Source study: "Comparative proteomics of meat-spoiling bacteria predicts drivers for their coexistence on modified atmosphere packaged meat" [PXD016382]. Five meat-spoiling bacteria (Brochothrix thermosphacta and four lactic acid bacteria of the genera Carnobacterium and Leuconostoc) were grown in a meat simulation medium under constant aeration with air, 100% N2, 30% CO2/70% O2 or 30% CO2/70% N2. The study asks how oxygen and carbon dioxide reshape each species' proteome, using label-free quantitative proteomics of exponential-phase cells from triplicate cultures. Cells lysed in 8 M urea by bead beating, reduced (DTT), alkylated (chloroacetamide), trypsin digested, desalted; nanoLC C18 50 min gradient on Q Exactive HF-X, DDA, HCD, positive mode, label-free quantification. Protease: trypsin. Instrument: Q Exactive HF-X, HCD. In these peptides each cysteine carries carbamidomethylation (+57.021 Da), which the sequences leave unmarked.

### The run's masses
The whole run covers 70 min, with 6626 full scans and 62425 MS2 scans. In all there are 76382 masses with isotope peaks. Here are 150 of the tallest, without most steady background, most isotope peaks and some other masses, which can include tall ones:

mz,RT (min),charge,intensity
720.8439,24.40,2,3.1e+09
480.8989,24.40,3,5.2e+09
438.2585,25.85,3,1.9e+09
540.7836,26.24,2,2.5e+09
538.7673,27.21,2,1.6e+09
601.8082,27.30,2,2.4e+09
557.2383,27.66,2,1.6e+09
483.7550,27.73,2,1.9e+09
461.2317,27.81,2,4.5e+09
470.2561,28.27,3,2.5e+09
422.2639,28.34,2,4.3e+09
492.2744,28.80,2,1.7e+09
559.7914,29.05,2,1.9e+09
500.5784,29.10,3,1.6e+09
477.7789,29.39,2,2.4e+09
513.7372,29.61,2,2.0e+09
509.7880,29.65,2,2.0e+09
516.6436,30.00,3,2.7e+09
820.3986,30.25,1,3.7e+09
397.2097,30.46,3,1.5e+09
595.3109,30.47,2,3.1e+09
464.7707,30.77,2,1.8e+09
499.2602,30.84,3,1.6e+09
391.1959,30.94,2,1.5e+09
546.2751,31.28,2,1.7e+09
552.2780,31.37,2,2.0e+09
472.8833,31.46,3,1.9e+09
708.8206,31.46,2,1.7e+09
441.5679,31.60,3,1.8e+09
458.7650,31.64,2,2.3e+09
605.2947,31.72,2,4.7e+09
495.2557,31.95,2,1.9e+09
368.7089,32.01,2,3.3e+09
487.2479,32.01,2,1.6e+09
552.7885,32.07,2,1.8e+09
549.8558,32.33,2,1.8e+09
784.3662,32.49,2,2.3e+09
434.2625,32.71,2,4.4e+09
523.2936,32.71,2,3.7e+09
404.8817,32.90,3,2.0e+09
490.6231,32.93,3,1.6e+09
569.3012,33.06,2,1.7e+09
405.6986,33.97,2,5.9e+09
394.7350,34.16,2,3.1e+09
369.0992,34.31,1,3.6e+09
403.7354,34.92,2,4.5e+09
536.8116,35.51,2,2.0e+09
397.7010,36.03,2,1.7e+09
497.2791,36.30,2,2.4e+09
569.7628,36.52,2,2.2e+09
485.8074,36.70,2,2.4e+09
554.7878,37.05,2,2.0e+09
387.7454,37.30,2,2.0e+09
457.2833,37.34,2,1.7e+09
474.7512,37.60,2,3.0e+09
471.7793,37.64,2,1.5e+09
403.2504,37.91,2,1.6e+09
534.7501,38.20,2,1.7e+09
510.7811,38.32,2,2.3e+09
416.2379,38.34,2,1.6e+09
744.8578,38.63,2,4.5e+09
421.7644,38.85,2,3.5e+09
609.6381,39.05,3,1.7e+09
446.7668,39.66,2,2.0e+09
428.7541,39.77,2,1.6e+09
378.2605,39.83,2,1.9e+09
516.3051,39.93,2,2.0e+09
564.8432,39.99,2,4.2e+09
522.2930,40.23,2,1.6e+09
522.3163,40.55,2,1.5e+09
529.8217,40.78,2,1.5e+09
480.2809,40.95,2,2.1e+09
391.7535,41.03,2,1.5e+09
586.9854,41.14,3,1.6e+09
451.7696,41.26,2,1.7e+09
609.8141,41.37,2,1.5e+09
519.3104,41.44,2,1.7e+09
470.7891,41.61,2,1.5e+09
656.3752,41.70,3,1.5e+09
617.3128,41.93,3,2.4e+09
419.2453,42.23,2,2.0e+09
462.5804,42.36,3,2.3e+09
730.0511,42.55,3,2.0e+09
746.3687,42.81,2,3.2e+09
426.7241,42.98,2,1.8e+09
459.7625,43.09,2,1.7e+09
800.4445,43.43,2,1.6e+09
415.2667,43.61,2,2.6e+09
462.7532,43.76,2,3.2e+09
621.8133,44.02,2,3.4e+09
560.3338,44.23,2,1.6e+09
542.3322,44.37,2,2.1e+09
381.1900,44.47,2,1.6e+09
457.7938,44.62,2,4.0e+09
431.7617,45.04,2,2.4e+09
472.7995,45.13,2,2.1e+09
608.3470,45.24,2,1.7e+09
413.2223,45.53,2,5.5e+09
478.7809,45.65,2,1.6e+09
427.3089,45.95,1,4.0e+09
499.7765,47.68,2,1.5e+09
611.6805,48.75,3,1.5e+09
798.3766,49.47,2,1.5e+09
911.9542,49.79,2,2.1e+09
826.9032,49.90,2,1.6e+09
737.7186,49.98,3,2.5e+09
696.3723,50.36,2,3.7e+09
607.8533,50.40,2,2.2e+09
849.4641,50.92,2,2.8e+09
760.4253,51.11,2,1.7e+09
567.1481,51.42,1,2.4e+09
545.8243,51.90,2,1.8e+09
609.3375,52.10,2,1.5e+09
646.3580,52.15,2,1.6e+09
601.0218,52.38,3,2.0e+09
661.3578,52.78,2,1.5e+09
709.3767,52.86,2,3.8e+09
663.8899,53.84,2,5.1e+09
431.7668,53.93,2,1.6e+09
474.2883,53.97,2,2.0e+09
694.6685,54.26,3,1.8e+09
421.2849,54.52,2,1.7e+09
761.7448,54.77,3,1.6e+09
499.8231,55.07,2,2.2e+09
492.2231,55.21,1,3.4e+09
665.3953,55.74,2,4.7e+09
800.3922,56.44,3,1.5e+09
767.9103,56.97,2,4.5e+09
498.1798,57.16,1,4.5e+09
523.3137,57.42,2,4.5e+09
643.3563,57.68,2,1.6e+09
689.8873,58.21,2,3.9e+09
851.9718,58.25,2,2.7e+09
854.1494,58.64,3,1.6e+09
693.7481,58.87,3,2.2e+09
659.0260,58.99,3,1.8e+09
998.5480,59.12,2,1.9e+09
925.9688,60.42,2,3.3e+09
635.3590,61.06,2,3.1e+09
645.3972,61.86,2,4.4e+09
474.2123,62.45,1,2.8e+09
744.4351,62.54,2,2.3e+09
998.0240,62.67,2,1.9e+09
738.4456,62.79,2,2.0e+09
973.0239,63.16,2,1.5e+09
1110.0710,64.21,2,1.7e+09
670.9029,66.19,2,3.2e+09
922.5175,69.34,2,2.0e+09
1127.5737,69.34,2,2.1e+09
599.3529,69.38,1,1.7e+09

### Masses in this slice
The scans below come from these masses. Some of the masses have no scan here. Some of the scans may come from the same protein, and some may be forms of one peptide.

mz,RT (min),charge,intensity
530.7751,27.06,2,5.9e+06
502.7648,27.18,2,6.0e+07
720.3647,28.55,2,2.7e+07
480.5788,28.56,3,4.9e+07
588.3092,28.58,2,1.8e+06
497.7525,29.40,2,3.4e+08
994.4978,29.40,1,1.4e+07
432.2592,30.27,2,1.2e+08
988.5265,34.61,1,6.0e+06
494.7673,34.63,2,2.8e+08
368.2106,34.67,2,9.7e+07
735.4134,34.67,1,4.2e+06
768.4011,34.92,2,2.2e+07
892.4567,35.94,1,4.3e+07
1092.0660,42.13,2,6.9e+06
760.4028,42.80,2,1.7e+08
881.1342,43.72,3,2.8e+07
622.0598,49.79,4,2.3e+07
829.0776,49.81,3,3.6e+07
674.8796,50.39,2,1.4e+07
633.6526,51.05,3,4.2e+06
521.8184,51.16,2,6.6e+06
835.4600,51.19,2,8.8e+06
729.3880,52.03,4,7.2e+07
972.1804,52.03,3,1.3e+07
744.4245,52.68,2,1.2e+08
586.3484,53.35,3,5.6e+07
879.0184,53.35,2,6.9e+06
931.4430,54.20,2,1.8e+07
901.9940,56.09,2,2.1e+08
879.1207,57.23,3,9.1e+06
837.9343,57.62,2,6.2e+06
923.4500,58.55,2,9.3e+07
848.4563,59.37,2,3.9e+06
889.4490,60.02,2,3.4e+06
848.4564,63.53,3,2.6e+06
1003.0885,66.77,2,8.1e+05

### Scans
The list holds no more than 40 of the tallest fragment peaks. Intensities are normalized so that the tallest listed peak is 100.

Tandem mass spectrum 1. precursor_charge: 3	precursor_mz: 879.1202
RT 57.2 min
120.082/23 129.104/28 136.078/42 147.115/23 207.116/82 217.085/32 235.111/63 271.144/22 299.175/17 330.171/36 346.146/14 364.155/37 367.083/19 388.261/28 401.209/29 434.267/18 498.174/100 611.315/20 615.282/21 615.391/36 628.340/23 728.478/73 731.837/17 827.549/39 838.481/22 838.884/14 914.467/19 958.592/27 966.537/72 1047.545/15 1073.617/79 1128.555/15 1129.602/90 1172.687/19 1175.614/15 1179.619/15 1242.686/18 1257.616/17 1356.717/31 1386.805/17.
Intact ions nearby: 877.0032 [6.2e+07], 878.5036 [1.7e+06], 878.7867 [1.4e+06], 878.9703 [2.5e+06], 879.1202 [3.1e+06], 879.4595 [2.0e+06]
Proposed sequence: AYEANDAIKN(+0.98)GANEVDMVINIGALK as its M+1 isotope [fair, 65%]; alternatively AYEAN(+0.98)DAIKNGANEVDMVINIGALK as its M+1 isotope [speculative, 15%]; alternatively AYEANDAIKNGAN(+0.98)EVDMVINIGALK as its M+1 isotope [speculative, 10%]
From: Deoxyribose-phosphate aldolase (deoC, A0AAW9JNJ1)
Annotation (best match): 207.116 [a2], 1073.617 [y10], 728.478 [y7], 235.111 [b2], 136.078 [imm. Y], 827.549 [y8], 364.155 [b3], 615.391 [y6], 129.104 [y1-H2O], 388.261 [y4], 958.592 [y9], 147.115 [y1], 1172.687 [y11], 731.837 [b14^2+], 346.146 [b3-H2O], 838.884 [b16^2+]

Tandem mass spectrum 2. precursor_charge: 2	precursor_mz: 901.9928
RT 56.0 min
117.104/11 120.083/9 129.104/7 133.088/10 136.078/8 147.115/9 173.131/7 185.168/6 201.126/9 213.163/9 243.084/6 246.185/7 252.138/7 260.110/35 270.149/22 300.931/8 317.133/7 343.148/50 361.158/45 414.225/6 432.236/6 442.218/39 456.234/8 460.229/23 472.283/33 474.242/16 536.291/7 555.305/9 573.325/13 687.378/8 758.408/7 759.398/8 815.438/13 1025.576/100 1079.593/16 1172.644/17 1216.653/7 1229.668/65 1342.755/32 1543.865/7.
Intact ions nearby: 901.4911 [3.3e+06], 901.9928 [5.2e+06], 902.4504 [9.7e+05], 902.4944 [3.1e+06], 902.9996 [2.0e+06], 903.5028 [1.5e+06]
Proposed sequence: VCTVIGFPLGANTPEVK as its M+1 isotope [firm, 99%]
From: Deoxyribose-phosphate aldolase (deoC, A0AAW9JNJ1)
Annotation: 1025.576 [y10], 1229.668 [y12], 343.148 [b3-H2O], 361.158 [b3], 442.218 [b4-H2O], 260.110 [b2], 472.283 [y4], 1342.755 [y13], 460.229 [b4], 1172.644 [y11], 474.242 [internal CTVI], 815.438 [y8], 147.115 [y1], 213.163 [internal VI], 201.126 [internal TV], 555.305 [b5-H2O], 120.083 [imm. F], 687.378 [y6], 759.398 [b7-H2O], 758.408 [y7], 129.104 [y1-H2O], 173.131 [internal TV-CO], 246.185 [y2], 185.168 [internal VI-CO], 432.236 [a4]

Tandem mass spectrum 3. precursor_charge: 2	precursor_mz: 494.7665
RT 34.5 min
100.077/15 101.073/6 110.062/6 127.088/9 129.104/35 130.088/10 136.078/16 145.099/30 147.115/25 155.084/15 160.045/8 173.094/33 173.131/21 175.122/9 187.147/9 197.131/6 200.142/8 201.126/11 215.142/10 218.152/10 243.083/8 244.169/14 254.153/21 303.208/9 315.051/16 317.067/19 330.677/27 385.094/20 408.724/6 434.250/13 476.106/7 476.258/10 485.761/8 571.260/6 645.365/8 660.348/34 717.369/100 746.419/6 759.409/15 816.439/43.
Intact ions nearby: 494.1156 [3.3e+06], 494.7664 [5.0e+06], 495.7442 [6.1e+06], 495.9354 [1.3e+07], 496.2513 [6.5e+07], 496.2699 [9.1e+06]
Proposed sequence: ATVGPEMGVK [firm, 99%]
From: Deoxyribose-phosphate aldolase (deoC, A0AAW9JNJ1)
Annotation: 717.369 [y7], 816.439 [y8], 129.104 [y1-H2O], 660.348 [y6], 173.094 [b2], 145.099 [a2], 330.677 [y6^2+], 147.115 [y1], 173.131 [internal TV-CO], 254.153 [b3-H2O], 155.084 [b2-H2O], 244.169 [a3], 434.250 [y4], 201.126 [internal TV], 130.088 [y1-NH3], 303.208 [y3], 485.761 [precursor-H2O^2+], 408.724 [y8^2+]

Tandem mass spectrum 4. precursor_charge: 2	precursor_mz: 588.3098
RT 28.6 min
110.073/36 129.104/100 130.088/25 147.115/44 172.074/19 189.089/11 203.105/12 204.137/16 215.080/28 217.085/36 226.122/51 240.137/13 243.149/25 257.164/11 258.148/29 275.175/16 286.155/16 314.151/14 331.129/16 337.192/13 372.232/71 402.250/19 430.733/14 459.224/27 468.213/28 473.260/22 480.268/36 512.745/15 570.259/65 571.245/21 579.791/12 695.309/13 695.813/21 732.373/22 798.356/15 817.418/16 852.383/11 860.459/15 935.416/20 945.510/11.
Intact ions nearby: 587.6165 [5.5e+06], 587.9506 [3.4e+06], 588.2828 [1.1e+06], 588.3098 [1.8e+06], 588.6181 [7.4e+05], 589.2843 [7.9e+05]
Proposed sequence: TDVKDNVEQK [good, 85%]
From: MapZ extracellular domain-containing protein (RAK27_18605, A0AAW9KBY0)
Annotation: 129.104 [y1-H2O], 147.115 [y1], 480.268 [y8^2+], 217.085 [b2], 258.148 [y2-NH3], 130.088 [y1-NH3], 275.175 [y2], 860.459 [y7], 430.733 [y7^2+], 579.791 [precursor-NH3^2+], 257.164 [y2-H2O], 189.089 [a2]

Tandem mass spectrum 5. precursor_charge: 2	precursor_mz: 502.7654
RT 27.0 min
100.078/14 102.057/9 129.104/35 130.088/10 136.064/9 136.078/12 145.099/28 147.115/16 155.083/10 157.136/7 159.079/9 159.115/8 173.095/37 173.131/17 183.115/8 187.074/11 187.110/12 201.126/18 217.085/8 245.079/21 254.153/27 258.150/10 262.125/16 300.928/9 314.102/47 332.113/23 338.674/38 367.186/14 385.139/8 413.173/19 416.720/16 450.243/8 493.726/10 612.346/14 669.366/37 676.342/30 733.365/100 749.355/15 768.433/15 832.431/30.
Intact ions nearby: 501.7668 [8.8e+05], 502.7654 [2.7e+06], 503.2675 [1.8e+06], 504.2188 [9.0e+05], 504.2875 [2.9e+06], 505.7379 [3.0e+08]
Against scan 3, the neutral mass is about 16.00 Da heavier. Shared peaks include scan 3's b2 and y1. Shifted by that mass, divided by the ion's charge: that scan's y4 to 450.243, y6 to 676.342, y6^2+ to 338.674, y7 to 733.365, y8 to 832.431.
Proposed sequence: ATVGPEM(+15.99)GVK [firm, 99%]
From: Deoxyribose-phosphate aldolase (deoC, A0AAW9JNJ1)
Annotation: 733.365 [y7], 338.674 [y6^2+], 173.095 [b2], 669.366 [y7-CH4SO], 129.104 [y1-H2O], 676.342 [y6], 832.431 [y8], 145.099 [a2], 254.153 [b3-H2O], 201.126 [internal TV], 173.131 [internal TV-CO], 416.720 [y8^2+], 147.115 [y1], 768.433 [y8-CH4SO], 612.346 [y6-CH4SO], 367.186 [y7^2+], 258.150 [internal TVG], 155.083 [b2-H2O], 130.088 [y1-NH3], 102.057 [imm. E], 183.115 [internal TV-H2O], 450.243 [y4]

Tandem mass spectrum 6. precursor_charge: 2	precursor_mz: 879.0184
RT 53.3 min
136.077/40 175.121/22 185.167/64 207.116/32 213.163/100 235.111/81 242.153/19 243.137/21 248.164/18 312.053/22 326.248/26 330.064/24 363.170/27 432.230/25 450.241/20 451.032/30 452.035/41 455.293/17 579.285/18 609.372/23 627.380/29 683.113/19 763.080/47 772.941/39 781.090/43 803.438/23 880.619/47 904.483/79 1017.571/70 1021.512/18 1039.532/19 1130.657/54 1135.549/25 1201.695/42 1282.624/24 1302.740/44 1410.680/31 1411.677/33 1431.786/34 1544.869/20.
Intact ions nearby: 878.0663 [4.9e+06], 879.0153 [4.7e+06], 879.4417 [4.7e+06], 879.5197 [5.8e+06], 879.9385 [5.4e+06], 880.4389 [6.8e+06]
Proposed sequence: VIIETALLTEEEKIR [firm, 99%]
From: Deoxyribose-phosphate aldolase (deoC, A0AAW9JNJ1)
Annotation: 213.163 [b2], 904.483 [y7], 1017.571 [y8], 185.167 [a2], 1130.657 [y9], 1302.740 [y11], 1201.695 [y10], 772.941 [y13^2+], 1431.786 [y12], 627.380 [b6], 326.248 [b3], 803.438 [y6], 609.372 [b6-H2O], 175.121 [y1], 243.137 [internal IE], 1544.869 [y13], 455.293 [b4]

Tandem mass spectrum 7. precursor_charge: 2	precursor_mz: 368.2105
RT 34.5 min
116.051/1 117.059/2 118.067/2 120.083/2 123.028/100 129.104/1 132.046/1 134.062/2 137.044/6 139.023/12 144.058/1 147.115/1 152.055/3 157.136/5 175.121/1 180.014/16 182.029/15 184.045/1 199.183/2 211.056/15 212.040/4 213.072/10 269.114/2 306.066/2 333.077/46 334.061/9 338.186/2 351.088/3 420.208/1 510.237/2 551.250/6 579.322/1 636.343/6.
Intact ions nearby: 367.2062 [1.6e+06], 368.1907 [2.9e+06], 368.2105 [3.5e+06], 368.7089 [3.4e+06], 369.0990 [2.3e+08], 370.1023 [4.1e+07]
Proposed sequence: VGADFVK [good, 90%]
From: Deoxyribose-phosphate aldolase (deoC, A0AAW9JNJ1)
Annotation: 636.343 [y6], 120.083 [imm. F], 129.104 [a2], 147.115 [y1], 579.322 [y5]

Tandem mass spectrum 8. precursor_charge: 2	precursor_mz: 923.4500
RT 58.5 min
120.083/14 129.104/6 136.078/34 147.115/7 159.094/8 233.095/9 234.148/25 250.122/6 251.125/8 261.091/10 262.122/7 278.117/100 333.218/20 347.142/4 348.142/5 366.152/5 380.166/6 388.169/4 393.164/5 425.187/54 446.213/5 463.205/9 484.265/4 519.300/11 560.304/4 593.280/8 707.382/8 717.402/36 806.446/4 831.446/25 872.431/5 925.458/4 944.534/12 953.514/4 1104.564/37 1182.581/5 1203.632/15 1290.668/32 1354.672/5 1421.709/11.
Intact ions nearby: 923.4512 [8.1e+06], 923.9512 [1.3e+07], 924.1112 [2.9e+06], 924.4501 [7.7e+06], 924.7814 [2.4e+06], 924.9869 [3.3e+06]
Proposed sequence: YNFMSVCINPTWVSK [firm, 99%]
From: Deoxyribose-phosphate aldolase (deoC, A0AAW9JNJ1)
Annotation: 278.117 [b2], 425.187 [b3], 1104.564 [y9], 717.402 [y6], 136.078 [imm. Y], 1290.668 [y11], 831.446 [y7], 234.148 [y2], 333.218 [y3], 1203.632 [y10], 120.083 [imm. F], 944.534 [y8], 1421.709 [y12], 519.300 [y4], 261.091 [b2-NH3], 159.094 [imm. W], 147.115 [y1], 262.122 [internal NF], 250.122 [a2], 129.104 [y1-H2O], 366.152 [internal FMS], 348.142 [internal FMS-H2O], 393.164 [internal NFM], 484.265 [internal PTWV], 388.169 [internal CIN], 347.142 [internal SVC]

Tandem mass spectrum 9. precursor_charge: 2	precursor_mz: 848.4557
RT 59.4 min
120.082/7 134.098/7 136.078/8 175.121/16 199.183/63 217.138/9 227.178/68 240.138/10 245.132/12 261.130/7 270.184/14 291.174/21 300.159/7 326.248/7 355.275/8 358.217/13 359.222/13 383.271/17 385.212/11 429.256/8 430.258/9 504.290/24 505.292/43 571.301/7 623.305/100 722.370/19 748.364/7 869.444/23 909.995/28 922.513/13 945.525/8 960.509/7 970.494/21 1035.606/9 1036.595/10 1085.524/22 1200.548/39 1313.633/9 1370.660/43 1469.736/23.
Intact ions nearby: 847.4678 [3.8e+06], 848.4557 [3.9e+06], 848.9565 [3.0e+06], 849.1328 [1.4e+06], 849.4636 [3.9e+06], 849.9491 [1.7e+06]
Proposed sequence: IIVGLDDTFVPMGYR [firm, 99%]
From: Amino acid ABC transporter substrate-binding protein (RAK27_16345, A0AAW9JY36)
Annotation: 623.305 [y5], 227.178 [b2], 199.183 [a2], 1370.660 [y12], 1200.548 [y10], 1469.736 [y13], 869.444 [y7], 1085.524 [y9], 970.494 [y8], 722.370 [y6], 383.271 [b4], 175.121 [y1], 270.184 [internal IVG], 385.212 [internal VGLD], 1313.633 [y11], 136.078 [imm. Y], 355.275 [a4], 326.248 [b3], 120.082 [imm. F]

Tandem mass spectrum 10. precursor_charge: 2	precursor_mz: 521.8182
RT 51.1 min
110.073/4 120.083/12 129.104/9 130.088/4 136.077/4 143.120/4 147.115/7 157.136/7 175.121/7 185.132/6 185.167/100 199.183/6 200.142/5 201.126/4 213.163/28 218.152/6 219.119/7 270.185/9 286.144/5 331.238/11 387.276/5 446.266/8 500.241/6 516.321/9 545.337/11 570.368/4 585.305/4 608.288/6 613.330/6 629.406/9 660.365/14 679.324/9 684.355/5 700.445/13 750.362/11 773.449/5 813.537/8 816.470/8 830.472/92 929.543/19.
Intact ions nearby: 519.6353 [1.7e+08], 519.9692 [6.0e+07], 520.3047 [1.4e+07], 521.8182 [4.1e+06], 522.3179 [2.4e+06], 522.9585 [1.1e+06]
Proposed sequence: IVGLDVDLAK [firm, 99%]
From: Amino acid ABC transporter substrate-binding protein (RAK27_16345, A0AAW9JY36)
Annotation: 185.167 [a2], 830.472 [y8], 213.163 [b2], 929.543 [y9], 660.365 [y6], 331.238 [y3], 545.337 [y5], 129.104 [y1-H2O], 270.185 [b3], 446.266 [y4], 157.136 [internal LA-CO], 147.115 [y1], 218.152 [y2], 185.132 [internal LA], 286.144 [internal GLD], 200.142 [y2-H2O], 773.449 [y7], 201.126 [y2-NH3], 130.088 [y1-NH3]
Probably co-isolated: HQVENAALALEVLR (3+, m/z 521.63): 175.121 [y1], 387.276 [y3], 516.321 [y4], 608.288 [b5], 629.406 [y5], 679.324 [b6], 700.445 [y6], 750.362 [b7]

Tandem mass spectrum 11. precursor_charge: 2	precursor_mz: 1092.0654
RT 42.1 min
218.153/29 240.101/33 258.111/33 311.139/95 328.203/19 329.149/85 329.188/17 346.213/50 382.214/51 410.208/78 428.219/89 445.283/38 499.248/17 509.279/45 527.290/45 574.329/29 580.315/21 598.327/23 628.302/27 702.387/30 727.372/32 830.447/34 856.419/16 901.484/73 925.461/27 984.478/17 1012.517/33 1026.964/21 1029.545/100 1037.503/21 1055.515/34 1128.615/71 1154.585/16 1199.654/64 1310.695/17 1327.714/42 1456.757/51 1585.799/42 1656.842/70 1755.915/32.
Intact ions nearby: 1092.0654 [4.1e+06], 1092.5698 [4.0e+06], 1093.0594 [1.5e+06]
Proposed sequence: EQAVVAEEQAVQAQQEVQAK [firm, 99%]
From: MapZ extracellular domain-containing protein (RAK27_18605, A0AAW9KBY0)
Annotation: 1029.545 [y9], 311.139 [b3-H2O], 428.219 [b4], 329.149 [b3], 410.208 [b4-H2O], 901.484 [y8], 1128.615 [y10], 1656.842 [y15], 1199.654 [y11], 1456.757 [y13], 346.213 [y3], 527.290 [b5], 509.279 [b5-H2O], 1327.714 [y12], 1585.799 [y14], 445.283 [y4], 1055.515 [b10], 830.447 [y7], 258.111 [b2], 1012.517 [y9-NH3], 240.101 [b2-H2O], 1755.915 [y16], 727.372 [b7], 702.387 [y6], 218.153 [y2], 574.329 [y5], 598.327 [b6], 580.315 [b6-H2O], 1037.503 [b10-H2O], 328.203 [y3-H2O], 329.188 [y3-NH3], 984.478 [b9], 1310.695 [y12-NH3], 856.419 [b8], 1154.585 [b11]

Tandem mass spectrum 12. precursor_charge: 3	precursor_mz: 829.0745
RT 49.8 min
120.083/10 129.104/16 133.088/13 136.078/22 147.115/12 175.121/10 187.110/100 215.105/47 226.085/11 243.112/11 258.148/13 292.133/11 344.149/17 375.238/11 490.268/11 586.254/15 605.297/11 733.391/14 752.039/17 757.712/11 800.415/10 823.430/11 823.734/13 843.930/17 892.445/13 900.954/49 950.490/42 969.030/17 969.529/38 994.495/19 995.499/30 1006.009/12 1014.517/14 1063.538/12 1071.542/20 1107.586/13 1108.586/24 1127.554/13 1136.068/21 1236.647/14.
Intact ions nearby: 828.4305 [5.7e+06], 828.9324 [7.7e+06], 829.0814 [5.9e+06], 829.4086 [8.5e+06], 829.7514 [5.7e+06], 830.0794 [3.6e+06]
Proposed sequence: DVENQVNSFFDKETVKDDVTR [firm, 99%]
From: MapZ extracellular domain-containing protein (RAK27_18605, A0AAW9KBY0)
Annotation: 187.110 [a2], 900.954 [y15^2+], 215.105 [b2], 950.490 [y16^2+], 1136.068 [y19^2+], 1071.542 [y18^2+], 344.149 [b3], 843.930 [y14^2+], 586.254 [b5], 733.391 [y6], 1014.517 [y17^2+], 1127.554 [y19-NH3^2+], 258.148 [internal KE], 892.445 [y15-NH3^2+], 1006.009 [y17-NH3^2+], 375.238 [y3], 490.268 [y4], 243.112 [internal NQ], 605.297 [y5], 757.712 [y19^3+], 175.121 [y1], 800.415 [y13^2+], 120.083 [imm. F]

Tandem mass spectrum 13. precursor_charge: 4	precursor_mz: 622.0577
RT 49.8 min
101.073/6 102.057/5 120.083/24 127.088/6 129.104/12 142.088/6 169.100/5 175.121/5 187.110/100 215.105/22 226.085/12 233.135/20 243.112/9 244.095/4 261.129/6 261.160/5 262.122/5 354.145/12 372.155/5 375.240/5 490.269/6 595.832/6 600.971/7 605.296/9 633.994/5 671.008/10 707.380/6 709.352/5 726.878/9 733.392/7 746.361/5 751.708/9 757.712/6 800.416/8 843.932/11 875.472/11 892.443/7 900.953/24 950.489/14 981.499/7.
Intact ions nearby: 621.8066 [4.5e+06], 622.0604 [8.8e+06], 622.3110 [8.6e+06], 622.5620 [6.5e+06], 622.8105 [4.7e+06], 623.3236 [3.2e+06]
Same neutral mass as scan 12, in a different charge state and at about the same time. The peaks in common include that scan's y4, y5, y6, y13^2+, y14^2+, y15^2+, y16^2+ and y19^3+.
Proposed sequence: DVENQVNSFFDKETVKDDVTR [firm, 99%]
From: MapZ extracellular domain-containing protein (RAK27_18605, A0AAW9KBY0)
Annotation: 187.110 [a2], 900.953 [y15^2+], 120.083 [imm. F], 215.105 [b2], 950.489 [y16^2+], 354.145 [internal ENQ-H2O], 226.085 [internal EN-H2O], 843.932 [y14^2+], 243.112 [internal NQ], 605.296 [y5], 726.878 [y12^2+], 800.416 [y13^2+], 600.971 [y15^3+], 733.392 [y6], 892.443 [y15-NH3^2+], 757.712 [y19^3+], 595.832 [y10^2+], 101.073 [imm. Q], 490.269 [y4], 372.155 [internal ENQ], 375.240 [y3], 175.121 [y1], 102.057 [imm. E], 633.994 [y16^3+], 244.095 [internal EN]

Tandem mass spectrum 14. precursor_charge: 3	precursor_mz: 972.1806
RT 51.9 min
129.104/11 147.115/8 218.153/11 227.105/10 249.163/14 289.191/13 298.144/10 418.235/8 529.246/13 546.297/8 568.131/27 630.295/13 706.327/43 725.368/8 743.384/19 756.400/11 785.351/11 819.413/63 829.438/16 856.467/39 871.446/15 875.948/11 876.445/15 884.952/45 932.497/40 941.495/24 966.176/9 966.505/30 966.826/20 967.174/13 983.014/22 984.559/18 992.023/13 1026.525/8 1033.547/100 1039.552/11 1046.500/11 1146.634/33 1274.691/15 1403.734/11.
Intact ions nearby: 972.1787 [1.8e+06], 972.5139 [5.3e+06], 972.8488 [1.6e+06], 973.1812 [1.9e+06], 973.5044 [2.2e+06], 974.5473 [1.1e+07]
Proposed sequence: YIDHTLLKPEATEEQITILCQEAAK [firm, 99%]
From: Deoxyribose-phosphate aldolase (deoC, A0AAW9JNJ1)
Annotation: 1033.547 [y9], 819.413 [y7], 884.952 [b15^2+], 706.327 [y6], 932.497 [y8], 856.467 [b7], 1146.634 [y10], 966.505 [precursor-NH3^3+], 941.495 [b16^2+], 983.014 [b17-H2O^2+], 743.384 [b6], 984.559 [b8], 876.445 [b15-NH3^2+], 1274.691 [y11], 249.163 [a2], 630.295 [b5], 992.023 [b17^2+], 529.246 [b4], 289.191 [y3], 756.400 [b13^2+], 1403.734 [y12], 1039.552 [b18-H2O^2+], 875.948 [b15-H2O^2+], 129.104 [y1-H2O], 218.153 [y2], 298.144 [internal PEA], 227.105 [internal PE], 966.176 [precursor-H2O^3+], 418.235 [y4], 147.115 [y1], 546.297 [y5], 725.368 [b6-H2O]

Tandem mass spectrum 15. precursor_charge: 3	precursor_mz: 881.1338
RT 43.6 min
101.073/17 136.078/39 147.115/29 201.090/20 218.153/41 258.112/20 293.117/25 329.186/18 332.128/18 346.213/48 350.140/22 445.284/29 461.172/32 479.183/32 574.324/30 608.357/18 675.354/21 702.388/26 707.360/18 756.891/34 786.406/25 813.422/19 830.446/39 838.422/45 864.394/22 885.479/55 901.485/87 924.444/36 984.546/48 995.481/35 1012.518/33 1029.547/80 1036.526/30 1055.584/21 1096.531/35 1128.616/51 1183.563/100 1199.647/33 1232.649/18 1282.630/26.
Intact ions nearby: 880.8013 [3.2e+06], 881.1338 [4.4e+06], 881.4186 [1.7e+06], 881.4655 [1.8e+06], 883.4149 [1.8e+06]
Proposed sequence: LSEKEQAVVAEEQAVQAQQEVQAK as its M+1 isotope [firm, 99%]
From: MapZ extracellular domain-containing protein (RAK27_18605, A0AAW9KBY0)
Annotation: 901.485 [y8], 1029.547 [y9], 885.479 [b8], 1128.616 [y10], 346.213 [y3], 984.546 [b9], 218.153 [y2], 830.446 [y7], 756.891 [b14^2+], 1199.647 [y11], 1012.518 [y9-NH3], 574.324 [y5], 445.284 [y4], 147.115 [y1], 702.388 [y6], 786.406 [b7], 1055.584 [b10], 201.090 [internal AE], 258.112 [internal EQ], 813.422 [y7-NH3], 329.186 [y3-NH3], 101.073 [imm. Q]

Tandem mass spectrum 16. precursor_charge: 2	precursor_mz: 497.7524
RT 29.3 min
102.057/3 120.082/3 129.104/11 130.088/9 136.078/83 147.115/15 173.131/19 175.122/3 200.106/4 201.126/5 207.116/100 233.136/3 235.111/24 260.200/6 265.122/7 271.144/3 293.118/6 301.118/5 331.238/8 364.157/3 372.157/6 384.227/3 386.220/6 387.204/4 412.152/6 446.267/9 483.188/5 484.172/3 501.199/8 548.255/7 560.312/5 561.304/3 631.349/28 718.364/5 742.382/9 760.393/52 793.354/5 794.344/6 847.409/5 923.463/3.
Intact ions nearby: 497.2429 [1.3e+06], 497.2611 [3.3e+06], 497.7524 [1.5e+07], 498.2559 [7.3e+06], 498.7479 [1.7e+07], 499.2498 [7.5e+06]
Proposed sequence: AYEANDAIK [firm, 99%]
From: Deoxyribose-phosphate aldolase (deoC, A0AAW9JNJ1)
Annotation: 207.116 [a2], 136.078 [imm. Y], 760.393 [y7], 631.349 [y6], 235.111 [b2], 147.115 [y1], 129.104 [y1-H2O], 742.382 [y7-H2O], 446.267 [y4], 130.088 [y1-NH3], 331.238 [y3], 265.122 [internal YE-CO], 372.157 [internal ANDA], 293.118 [internal YE], 260.200 [y2], 301.118 [internal AND], 560.312 [y5], 102.057 [imm. E], 923.463 [y8], 364.157 [b3]

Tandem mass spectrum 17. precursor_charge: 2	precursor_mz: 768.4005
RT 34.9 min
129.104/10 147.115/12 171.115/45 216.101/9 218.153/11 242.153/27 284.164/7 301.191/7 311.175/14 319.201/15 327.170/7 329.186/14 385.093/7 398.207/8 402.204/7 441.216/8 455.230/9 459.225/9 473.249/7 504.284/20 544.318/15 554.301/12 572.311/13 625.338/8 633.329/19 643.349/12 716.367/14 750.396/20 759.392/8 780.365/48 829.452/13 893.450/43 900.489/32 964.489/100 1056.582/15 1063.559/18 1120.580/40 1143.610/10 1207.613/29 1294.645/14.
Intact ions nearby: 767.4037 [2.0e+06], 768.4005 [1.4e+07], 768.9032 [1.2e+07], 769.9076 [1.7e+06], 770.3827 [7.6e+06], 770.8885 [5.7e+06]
Proposed sequence: LGASSGVAIM(+15.99)EGQTAK [firm, 99%]
From: Deoxyribose-phosphate aldolase (deoC, A0AAW9JNJ1)
Annotation: 964.489 [y9], 780.365 [y7], 171.115 [b2], 893.450 [y8], 1120.580 [y11], 900.489 [y9-CH4SO], 1207.613 [y12], 242.153 [b3], 504.284 [y5], 633.329 [y6], 1063.559 [y10], 319.201 [y3], 1056.582 [y11-CH4SO], 544.318 [a7], 311.175 [b4-H2O], 716.367 [y7-CH4SO], 1294.645 [y13], 329.186 [b4], 829.452 [y8-CH4SO], 572.311 [b7], 147.115 [y1], 643.349 [b8], 554.301 [b7-H2O], 218.153 [y2], 1143.610 [y12-CH4SO], 129.104 [y1-H2O], 216.101 [internal GAS], 455.230 [b6-H2O], 759.392 [precursor-H2O^2+], 625.338 [b8-H2O], 398.207 [b5-H2O], 301.191 [y3-H2O]

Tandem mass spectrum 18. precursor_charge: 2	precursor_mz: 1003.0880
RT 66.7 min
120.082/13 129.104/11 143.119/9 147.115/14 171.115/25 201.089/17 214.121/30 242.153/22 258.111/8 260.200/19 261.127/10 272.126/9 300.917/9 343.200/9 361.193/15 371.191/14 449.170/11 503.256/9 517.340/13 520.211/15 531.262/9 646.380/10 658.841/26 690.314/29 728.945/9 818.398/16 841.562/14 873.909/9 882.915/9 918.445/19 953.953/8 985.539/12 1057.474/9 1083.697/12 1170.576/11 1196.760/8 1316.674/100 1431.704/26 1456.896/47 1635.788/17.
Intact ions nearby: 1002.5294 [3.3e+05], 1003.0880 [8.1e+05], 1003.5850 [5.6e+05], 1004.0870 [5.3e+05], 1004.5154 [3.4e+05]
Proposed sequence: VNFSTPYLEIGQAIIVLK [good, 90%]
From: Amino acid ABC transporter substrate-binding protein (RAK27_16345, A0AAW9JY36)
Annotation: 1456.896 [y13], 214.121 [b2], 260.200 [y2], 361.193 [b3], 841.562 [y8], 147.115 [y1], 120.082 [imm. F], 1083.697 [y10], 129.104 [y1-H2O], 728.945 [y13^2+], 503.256 [internal PYLE], 531.262 [b5-H2O]

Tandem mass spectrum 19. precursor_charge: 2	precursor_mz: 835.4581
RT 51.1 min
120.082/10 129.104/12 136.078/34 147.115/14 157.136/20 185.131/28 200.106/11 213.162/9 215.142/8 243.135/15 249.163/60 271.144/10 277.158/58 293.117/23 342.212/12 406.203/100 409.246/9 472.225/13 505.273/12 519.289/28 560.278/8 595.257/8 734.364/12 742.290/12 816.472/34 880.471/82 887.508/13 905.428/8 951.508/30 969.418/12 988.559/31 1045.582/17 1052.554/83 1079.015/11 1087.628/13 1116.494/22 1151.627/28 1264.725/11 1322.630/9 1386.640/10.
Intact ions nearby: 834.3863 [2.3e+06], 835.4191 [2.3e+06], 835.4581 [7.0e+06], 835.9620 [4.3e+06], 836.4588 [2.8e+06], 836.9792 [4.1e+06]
Proposed sequence: LYELVTAPQM(+15.99)VYVK [firm, 99%]
From: MapZ extracellular domain-containing protein (RAK27_18605, A0AAW9KBY0)
Annotation: 406.203 [b3], 1052.554 [y9], 880.471 [y7], 249.163 [a2], 277.158 [b2], 816.472 [y7-CH4SO], 136.078 [imm. Y], 988.559 [y9-CH4SO], 951.508 [y8], 519.289 [b4], 1151.627 [y10], 293.117 [internal YE], 243.135 [internal EL], 147.115 [y1], 472.225 [internal PQM(+15.99)V], 1087.628 [y10-CH4SO], 887.508 [y8-CH4SO], 505.273 [internal YELV], 129.104 [y1-H2O], 734.364 [internal PQM(+15.99)VYV], 213.162 [internal LV], 409.246 [y3], 215.142 [internal EL-CO]

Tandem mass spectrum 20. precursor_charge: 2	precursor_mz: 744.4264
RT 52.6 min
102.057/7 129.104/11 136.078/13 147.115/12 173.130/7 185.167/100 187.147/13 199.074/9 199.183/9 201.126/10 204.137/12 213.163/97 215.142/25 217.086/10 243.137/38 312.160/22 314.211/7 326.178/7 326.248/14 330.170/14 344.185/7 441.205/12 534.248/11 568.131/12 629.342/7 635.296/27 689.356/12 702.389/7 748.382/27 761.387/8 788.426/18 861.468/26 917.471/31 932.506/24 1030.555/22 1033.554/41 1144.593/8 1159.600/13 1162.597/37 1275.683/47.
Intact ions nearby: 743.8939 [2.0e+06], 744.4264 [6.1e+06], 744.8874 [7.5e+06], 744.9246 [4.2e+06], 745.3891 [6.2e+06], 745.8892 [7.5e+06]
Against scan 6, the neutral mass is about 269.18 Da lighter. Shared peaks include that scan's b2 and b3. Shifted by that mass: scan 6's y6 to 534.248 (y4 here), y7 to 635.296 (y5 here), y8 to 748.382 (y6 here), y9 to 861.468 (y7 here), y10 to 932.506 (y8 here).
Proposed sequence: VIIETALLTEEEK [firm, 99%]
From: Deoxyribose-phosphate aldolase (deoC, A0AAW9JNJ1)
Annotation: 185.167 [a2], 213.163 [b2], 1275.683 [y11], 1033.554 [y9], 243.137 [internal IE], 1162.597 [y10], 635.296 [y5], 748.382 [y6], 861.468 [y7], 215.142 [internal LT], 932.506 [y8], 326.248 [b3], 187.147 [internal LT-CO], 147.115 [y1], 129.104 [y1-H2O], 534.248 [y4], 1144.593 [y10-H2O], 629.342 [y11-H2O^2+], 102.057 [imm. E], 344.185 [internal IET], 326.178 [internal IET-H2O]

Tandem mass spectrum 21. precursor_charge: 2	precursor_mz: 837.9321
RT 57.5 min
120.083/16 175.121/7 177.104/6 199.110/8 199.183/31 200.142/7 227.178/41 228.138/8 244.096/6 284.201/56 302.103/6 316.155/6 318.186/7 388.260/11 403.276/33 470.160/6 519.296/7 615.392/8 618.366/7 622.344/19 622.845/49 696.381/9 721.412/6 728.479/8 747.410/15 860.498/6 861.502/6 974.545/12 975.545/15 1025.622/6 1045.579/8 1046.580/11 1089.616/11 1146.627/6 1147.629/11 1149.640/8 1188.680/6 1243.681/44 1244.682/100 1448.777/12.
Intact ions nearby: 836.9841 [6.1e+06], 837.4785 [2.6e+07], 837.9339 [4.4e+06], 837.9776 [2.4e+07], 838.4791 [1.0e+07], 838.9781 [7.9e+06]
Proposed sequence: N(+0.98)GANEVDM(+15.99)VINIGALK [fair, 80%]
From: Deoxyribose-phosphate aldolase (deoC, A0AAW9JNJ1), if the peptide is right
Annotation: 1089.616 [y10], 388.260 [y4], 615.392 [y6], 728.479 [y7], 470.160 [b5-NH3], 1188.680 [y11], 244.096 [b3]

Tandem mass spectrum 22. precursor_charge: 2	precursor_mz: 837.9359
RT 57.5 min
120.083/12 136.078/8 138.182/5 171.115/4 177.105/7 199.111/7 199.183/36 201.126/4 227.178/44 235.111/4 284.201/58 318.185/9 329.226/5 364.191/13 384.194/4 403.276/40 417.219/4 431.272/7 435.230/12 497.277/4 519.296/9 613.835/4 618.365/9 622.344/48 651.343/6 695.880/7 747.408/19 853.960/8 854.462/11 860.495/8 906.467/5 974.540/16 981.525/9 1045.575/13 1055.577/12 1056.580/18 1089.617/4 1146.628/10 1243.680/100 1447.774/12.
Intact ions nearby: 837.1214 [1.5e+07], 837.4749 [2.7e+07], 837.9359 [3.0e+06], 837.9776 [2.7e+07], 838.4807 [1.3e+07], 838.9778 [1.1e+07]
Proposed sequence: no reliable match

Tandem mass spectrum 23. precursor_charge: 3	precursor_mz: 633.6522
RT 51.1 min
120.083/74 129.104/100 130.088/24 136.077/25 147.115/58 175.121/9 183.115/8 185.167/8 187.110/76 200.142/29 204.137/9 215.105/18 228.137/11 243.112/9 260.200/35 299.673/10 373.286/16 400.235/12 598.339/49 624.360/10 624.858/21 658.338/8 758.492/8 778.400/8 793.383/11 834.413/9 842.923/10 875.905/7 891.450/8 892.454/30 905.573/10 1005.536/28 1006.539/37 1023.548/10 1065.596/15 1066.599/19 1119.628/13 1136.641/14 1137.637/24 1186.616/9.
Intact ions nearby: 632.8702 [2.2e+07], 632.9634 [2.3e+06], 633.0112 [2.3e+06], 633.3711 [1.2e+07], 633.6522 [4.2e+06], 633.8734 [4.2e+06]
Against scan 12, the neutral mass is about 586.27 Da lighter. Shared peaks include that scan's b2. Shifted by that mass, divided by the ion's charge: that scan's y18^2+ to 778.400 (y13^2+ here), y19^2+ to 842.923 (y14^2+ here).
Proposed sequence: DVENQVNSFFDKETVK [good, 90%]
From: MapZ extracellular domain-containing protein (RAK27_18605, A0AAW9KBY0)
Annotation: 129.104 [y1-H2O], 187.110 [a2], 120.083 [imm. F], 147.115 [y1], 892.454 [y15^2+], 130.088 [y1-NH3], 215.105 [b2], 842.923 [y14^2+], 834.413 [y14-NH3^2+], 778.400 [y13^2+]

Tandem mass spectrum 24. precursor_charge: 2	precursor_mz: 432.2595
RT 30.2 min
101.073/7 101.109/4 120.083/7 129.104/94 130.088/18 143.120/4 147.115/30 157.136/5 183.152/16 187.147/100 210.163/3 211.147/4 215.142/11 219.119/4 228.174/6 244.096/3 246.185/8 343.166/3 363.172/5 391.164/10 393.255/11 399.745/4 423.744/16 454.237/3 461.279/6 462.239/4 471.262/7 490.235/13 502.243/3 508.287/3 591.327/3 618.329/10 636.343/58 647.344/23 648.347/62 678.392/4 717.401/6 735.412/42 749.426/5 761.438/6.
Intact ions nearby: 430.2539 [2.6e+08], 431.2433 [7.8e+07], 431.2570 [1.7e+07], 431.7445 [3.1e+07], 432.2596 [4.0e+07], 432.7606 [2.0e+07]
Proposed sequence: KVGADFVK [firm, 99%]
From: Deoxyribose-phosphate aldolase (deoC, A0AAW9JNJ1)
Annotation: 129.104 [y1-H2O], 636.343 [y6], 735.412 [y7], 147.115 [y1], 130.088 [y1-NH3], 423.744 [precursor-NH3^2+], 393.255 [y3], 618.329 [b6], 391.164 [internal GADF], 246.185 [y2], 471.262 [b5], 120.083 [imm. F], 228.174 [b2], 717.401 [b7], 211.147 [b2-NH3], 101.109 [a1], 343.166 [internal VGAD], 508.287 [y4], 210.163 [b2-H2O], 244.096 [internal GAD], 454.237 [b5-NH3]

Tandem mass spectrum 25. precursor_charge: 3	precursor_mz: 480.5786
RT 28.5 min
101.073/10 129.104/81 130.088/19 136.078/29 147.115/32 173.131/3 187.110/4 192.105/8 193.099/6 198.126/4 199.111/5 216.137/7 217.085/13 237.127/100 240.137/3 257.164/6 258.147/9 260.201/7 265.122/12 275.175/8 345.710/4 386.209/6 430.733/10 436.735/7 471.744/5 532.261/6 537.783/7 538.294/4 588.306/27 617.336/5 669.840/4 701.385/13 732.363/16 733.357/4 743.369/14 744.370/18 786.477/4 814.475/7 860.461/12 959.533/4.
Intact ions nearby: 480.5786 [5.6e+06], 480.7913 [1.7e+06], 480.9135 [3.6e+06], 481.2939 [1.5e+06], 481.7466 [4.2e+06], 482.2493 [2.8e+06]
Against scan 4, the neutral mass is about 264.11 Da heavier. The two peak together, so the shorter may have broken off the longer in the ion source. Recurring here: scan 4's y1, y2, y7 and y7^2+.
Proposed sequence: TYTDVKDNVEQK [firm, 99%]
From: MapZ extracellular domain-containing protein (RAK27_18605, A0AAW9KBY0)
Annotation: 237.127 [a2], 129.104 [y1-H2O], 147.115 [y1], 136.078 [imm. Y], 588.306 [y10^2+], 130.088 [y1-NH3], 732.363 [y6], 217.085 [internal TD], 265.122 [b2], 860.461 [y7], 101.073 [imm. Q], 430.733 [y7^2+], 258.147 [y2-NH3], 275.175 [y2], 537.783 [y9^2+], 257.164 [y2-H2O], 386.209 [y3-H2O], 617.336 [y5], 669.840 [y11^2+], 959.533 [y8]

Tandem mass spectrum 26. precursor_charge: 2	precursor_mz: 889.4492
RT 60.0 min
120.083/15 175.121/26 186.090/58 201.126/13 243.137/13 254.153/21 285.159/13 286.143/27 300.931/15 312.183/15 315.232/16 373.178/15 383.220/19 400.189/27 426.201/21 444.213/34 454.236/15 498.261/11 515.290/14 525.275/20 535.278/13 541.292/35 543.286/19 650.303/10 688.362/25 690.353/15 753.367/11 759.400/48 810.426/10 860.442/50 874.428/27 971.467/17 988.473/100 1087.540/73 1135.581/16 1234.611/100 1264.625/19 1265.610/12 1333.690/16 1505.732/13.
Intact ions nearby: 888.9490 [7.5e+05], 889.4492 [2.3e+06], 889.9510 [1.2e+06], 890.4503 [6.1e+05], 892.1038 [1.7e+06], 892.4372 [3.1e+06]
Proposed sequence: ANVDIEFQPIDWAMK as its M+1 isotope [firm, 99%]
From: Amino acid ABC transporter substrate-binding protein (RAK27_16345, A0AAW9JY36)
Annotation: 186.090 [b2], 860.442 [y7], 400.189 [b4], 1264.625 [y10], 971.467 [y8-NH3], 1135.581 [y9], 454.236 [internal QPID], 120.083 [imm. F], 535.278 [y4], 285.159 [b3], 650.303 [y5]

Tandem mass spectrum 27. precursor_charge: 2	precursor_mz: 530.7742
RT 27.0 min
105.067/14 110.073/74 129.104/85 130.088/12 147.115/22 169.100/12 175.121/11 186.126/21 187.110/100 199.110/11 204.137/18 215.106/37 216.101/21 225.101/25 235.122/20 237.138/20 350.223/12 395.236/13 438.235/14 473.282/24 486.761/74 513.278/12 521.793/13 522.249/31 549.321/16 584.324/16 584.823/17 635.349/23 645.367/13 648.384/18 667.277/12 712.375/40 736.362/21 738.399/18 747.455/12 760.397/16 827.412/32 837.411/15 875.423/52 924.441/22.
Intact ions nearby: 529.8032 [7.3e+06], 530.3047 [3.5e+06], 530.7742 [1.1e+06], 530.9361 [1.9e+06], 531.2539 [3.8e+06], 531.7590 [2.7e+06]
Proposed sequence: GKDDELVER [firm, 99%]
From: Deoxyribose-phosphate aldolase (deoC, A0AAW9JNJ1)
Annotation: 875.423 [y7], 186.126 [b2], 760.397 [y6], 645.367 [y5], 169.100 [b2-NH3], 175.121 [y1]
Probably co-isolated: HSTPEDFTK (2+, m/z 531.25): 147.115 [y1], 225.101 [b2], 395.236 [y3], 667.277 [b6], 736.362 [y6], 837.411 [y7], 924.441 [y8]

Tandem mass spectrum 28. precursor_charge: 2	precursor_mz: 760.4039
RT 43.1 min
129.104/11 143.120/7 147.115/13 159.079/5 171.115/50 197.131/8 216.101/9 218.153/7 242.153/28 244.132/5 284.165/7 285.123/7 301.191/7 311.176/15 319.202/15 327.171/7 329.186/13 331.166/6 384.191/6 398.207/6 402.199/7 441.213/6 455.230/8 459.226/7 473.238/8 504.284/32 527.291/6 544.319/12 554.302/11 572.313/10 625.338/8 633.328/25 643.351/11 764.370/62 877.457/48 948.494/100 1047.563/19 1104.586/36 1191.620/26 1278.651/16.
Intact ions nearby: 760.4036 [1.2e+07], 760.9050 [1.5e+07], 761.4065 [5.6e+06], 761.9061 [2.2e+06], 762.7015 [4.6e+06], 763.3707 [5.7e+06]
Compared with scan 17, the neutral mass is about 15.99 Da lighter. Recurring here: that scan's b4, b7, b8, y1, y2, y3, y5 and y6. Moved by the same mass: scan 17's y7 to 764.370, y8 to 877.457, y9 to 948.494, y10 to 1047.563, y11 to 1104.586.
Proposed sequence: LGASSGVAIMEGQTAK [firm, 99%]
From: Deoxyribose-phosphate aldolase (deoC, A0AAW9JNJ1)
Annotation: 948.494 [y9], 764.370 [y7], 171.115 [b2], 877.457 [y8], 1104.586 [y11], 504.284 [y5], 242.153 [b3], 1191.620 [y12], 633.328 [y6], 1047.563 [y10], 1278.651 [y13], 319.202 [y3], 311.176 [b4-H2O], 147.115 [y1], 329.186 [b4], 544.319 [a7], 643.351 [b8], 554.302 [b7-H2O], 129.104 [y1-H2O], 572.313 [b7], 216.101 [internal GAS], 625.338 [b8-H2O], 455.230 [b6-H2O], 473.238 [b6], 301.191 [y3-H2O], 218.153 [y2], 143.120 [a2], 398.207 [b5-H2O], 331.166 [internal SSGV], 159.079 [internal AS], 244.132 [internal SGV]

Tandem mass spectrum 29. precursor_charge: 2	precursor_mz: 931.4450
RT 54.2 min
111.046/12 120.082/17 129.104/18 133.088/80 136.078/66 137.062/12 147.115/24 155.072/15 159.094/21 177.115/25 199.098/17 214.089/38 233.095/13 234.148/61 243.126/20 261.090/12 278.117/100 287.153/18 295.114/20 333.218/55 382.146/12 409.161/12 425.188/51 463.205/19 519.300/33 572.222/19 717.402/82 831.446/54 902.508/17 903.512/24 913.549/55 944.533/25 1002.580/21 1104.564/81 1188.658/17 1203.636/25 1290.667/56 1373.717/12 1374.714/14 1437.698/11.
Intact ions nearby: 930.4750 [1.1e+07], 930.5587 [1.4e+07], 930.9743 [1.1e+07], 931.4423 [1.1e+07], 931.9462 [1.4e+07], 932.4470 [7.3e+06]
Relative to scan 8, the neutral mass is about 15.99 Da heavier. Recurring here: scan 8's y3, y4, y6, y7, y8, y9, y10 and y11. Moved by the same mass: that scan's y12 to 1437.698.
Proposed sequence: YNFM(+15.99)SVCINPTWVSK [firm, 99%]
From: Deoxyribose-phosphate aldolase (deoC, A0AAW9JNJ1)
Annotation: 278.117 [b2], 717.402 [y6], 1104.564 [y9], 136.078 [imm. Y], 234.148 [y2], 1290.667 [y11], 333.218 [y3], 831.446 [y7], 425.188 [b3], 519.300 [y4], 1203.636 [y10], 944.533 [y8], 147.115 [y1], 159.094 [imm. W], 295.114 [internal FM(+15.99)], 572.222 [b4], 129.104 [y1-H2O], 120.082 [imm. F], 382.146 [internal FM(+15.99)S], 261.090 [b2-NH3], 409.161 [internal NFM(+15.99)], 1437.698 [y12]

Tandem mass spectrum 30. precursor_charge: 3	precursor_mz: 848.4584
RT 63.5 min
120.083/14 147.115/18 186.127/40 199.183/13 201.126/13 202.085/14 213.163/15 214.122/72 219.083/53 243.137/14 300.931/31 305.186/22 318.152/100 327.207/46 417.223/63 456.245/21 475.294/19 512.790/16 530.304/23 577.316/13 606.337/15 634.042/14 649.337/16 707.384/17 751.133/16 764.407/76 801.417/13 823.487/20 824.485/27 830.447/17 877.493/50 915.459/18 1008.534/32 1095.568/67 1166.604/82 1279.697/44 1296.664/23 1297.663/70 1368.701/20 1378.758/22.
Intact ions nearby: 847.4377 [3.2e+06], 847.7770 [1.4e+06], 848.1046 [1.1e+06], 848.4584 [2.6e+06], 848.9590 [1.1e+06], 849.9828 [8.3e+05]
Proposed sequence: no confident match

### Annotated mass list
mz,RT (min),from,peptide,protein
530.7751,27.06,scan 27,GKDDELVER,deoC
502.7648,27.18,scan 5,ATVGPEM(+15.99)GVK,deoC
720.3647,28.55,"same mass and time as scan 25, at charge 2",TYTDVKDNVEQK,MapZ extracellular domain-containing protein (A0AAW9KBY0)
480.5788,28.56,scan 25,TYTDVKDNVEQK,MapZ extracellular domain-containing protein (A0AAW9KBY0)
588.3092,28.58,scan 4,TDVKDNVEQK,MapZ extracellular domain-containing protein (A0AAW9KBY0)
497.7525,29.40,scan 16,AYEANDAIK,deoC
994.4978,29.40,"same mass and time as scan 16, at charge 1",AYEANDAIK,deoC
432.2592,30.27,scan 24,KVGADFVK,deoC
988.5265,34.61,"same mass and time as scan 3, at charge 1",ATVGPEMGVK,deoC
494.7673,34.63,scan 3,ATVGPEMGVK,deoC
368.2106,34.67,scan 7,VGADFVK,deoC
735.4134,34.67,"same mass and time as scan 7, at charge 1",VGADFVK,deoC
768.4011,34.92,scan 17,LGASSGVAIM(+15.99)EGQTAK,deoC
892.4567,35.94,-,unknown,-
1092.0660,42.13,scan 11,EQAVVAEEQAVQAQQEVQAK,MapZ extracellular domain-containing protein (A0AAW9KBY0)
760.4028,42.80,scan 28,LGASSGVAIMEGQTAK,deoC
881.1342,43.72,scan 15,LSEKEQAVVAEEQAVQAQQEVQAK as its M+1 isotope,MapZ extracellular domain-containing protein (A0AAW9KBY0)
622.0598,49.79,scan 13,DVENQVNSFFDKETVKDDVTR,MapZ extracellular domain-containing protein (A0AAW9KBY0)
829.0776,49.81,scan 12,DVENQVNSFFDKETVKDDVTR,MapZ extracellular domain-containing protein (A0AAW9KBY0)
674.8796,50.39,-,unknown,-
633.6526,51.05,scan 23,DVENQVNSFFDKETVK,MapZ extracellular domain-containing protein (A0AAW9KBY0)
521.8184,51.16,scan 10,IVGLDVDLAK,Amino acid ABC transporter substrate-binding protein (A0AAW9JY36)
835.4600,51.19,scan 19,LYELVTAPQM(+15.99)VYVK,MapZ extracellular domain-containing protein (A0AAW9KBY0)
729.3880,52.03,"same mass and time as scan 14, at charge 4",YIDHTLLKPEATEEQITILCQEAAK,deoC
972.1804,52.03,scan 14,YIDHTLLKPEATEEQITILCQEAAK,deoC
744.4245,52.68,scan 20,VIIETALLTEEEK,deoC
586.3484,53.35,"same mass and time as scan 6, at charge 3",VIIETALLTEEEKIR,deoC
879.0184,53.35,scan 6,VIIETALLTEEEKIR,deoC
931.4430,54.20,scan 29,YNFM(+15.99)SVCINPTWVSK,deoC
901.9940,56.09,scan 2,VCTVIGFPLGANTPEVK as its M+1 isotope,deoC
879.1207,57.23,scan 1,AYEANDAIKN(+0.98)GANEVDMVINIGALK as its M+1 isotope (uncertain),deoC
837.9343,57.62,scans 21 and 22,N(+0.98)GANEVDM(+15.99)VINIGALK (uncertain),"deoC, if the peptide is right"
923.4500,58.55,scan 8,YNFMSVCINPTWVSK,deoC
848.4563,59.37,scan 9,IIVGLDDTFVPMGYR,Amino acid ABC transporter substrate-binding protein (A0AAW9JY36)
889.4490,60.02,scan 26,ANVDIEFQPIDWAMK as its M+1 isotope,Amino acid ABC transporter substrate-binding protein (A0AAW9JY36)
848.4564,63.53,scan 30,unknown,-
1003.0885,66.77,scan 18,VNFSTPYLEIGQAIIVLK,Amino acid ABC transporter substrate-binding protein (A0AAW9JY36)

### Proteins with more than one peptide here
- Scans 1, 2, 3, 5, 6, 7, 8, 14, 16, 17, 20, 24, 27, 28 and 29: 12 peptides of Deoxyribose-phosphate aldolase (deoC, A0AAW9JNJ1). These scans cover residues 8-47, 59-109, 126-140, 147-154, 174-183 and 205-220 of its 223 residues. Scan 21 may belong here too.
- Scans 4, 11, 12, 13, 15, 19, 23 and 25: 7 peptides of MapZ extracellular domain-containing protein (RAK27_18605, A0AAW9KBY0). These scans cover residues 62-73, 98-111, 170-190 and 223-246 of its 358 residues.
- Scans 9, 10, 18 and 26: 4 peptides of Amino acid ABC transporter substrate-binding protein (RAK27_16345, A0AAW9JY36). These scans cover residues 34-48, 54-63, 69-83 and 109-126 of its 259 residues.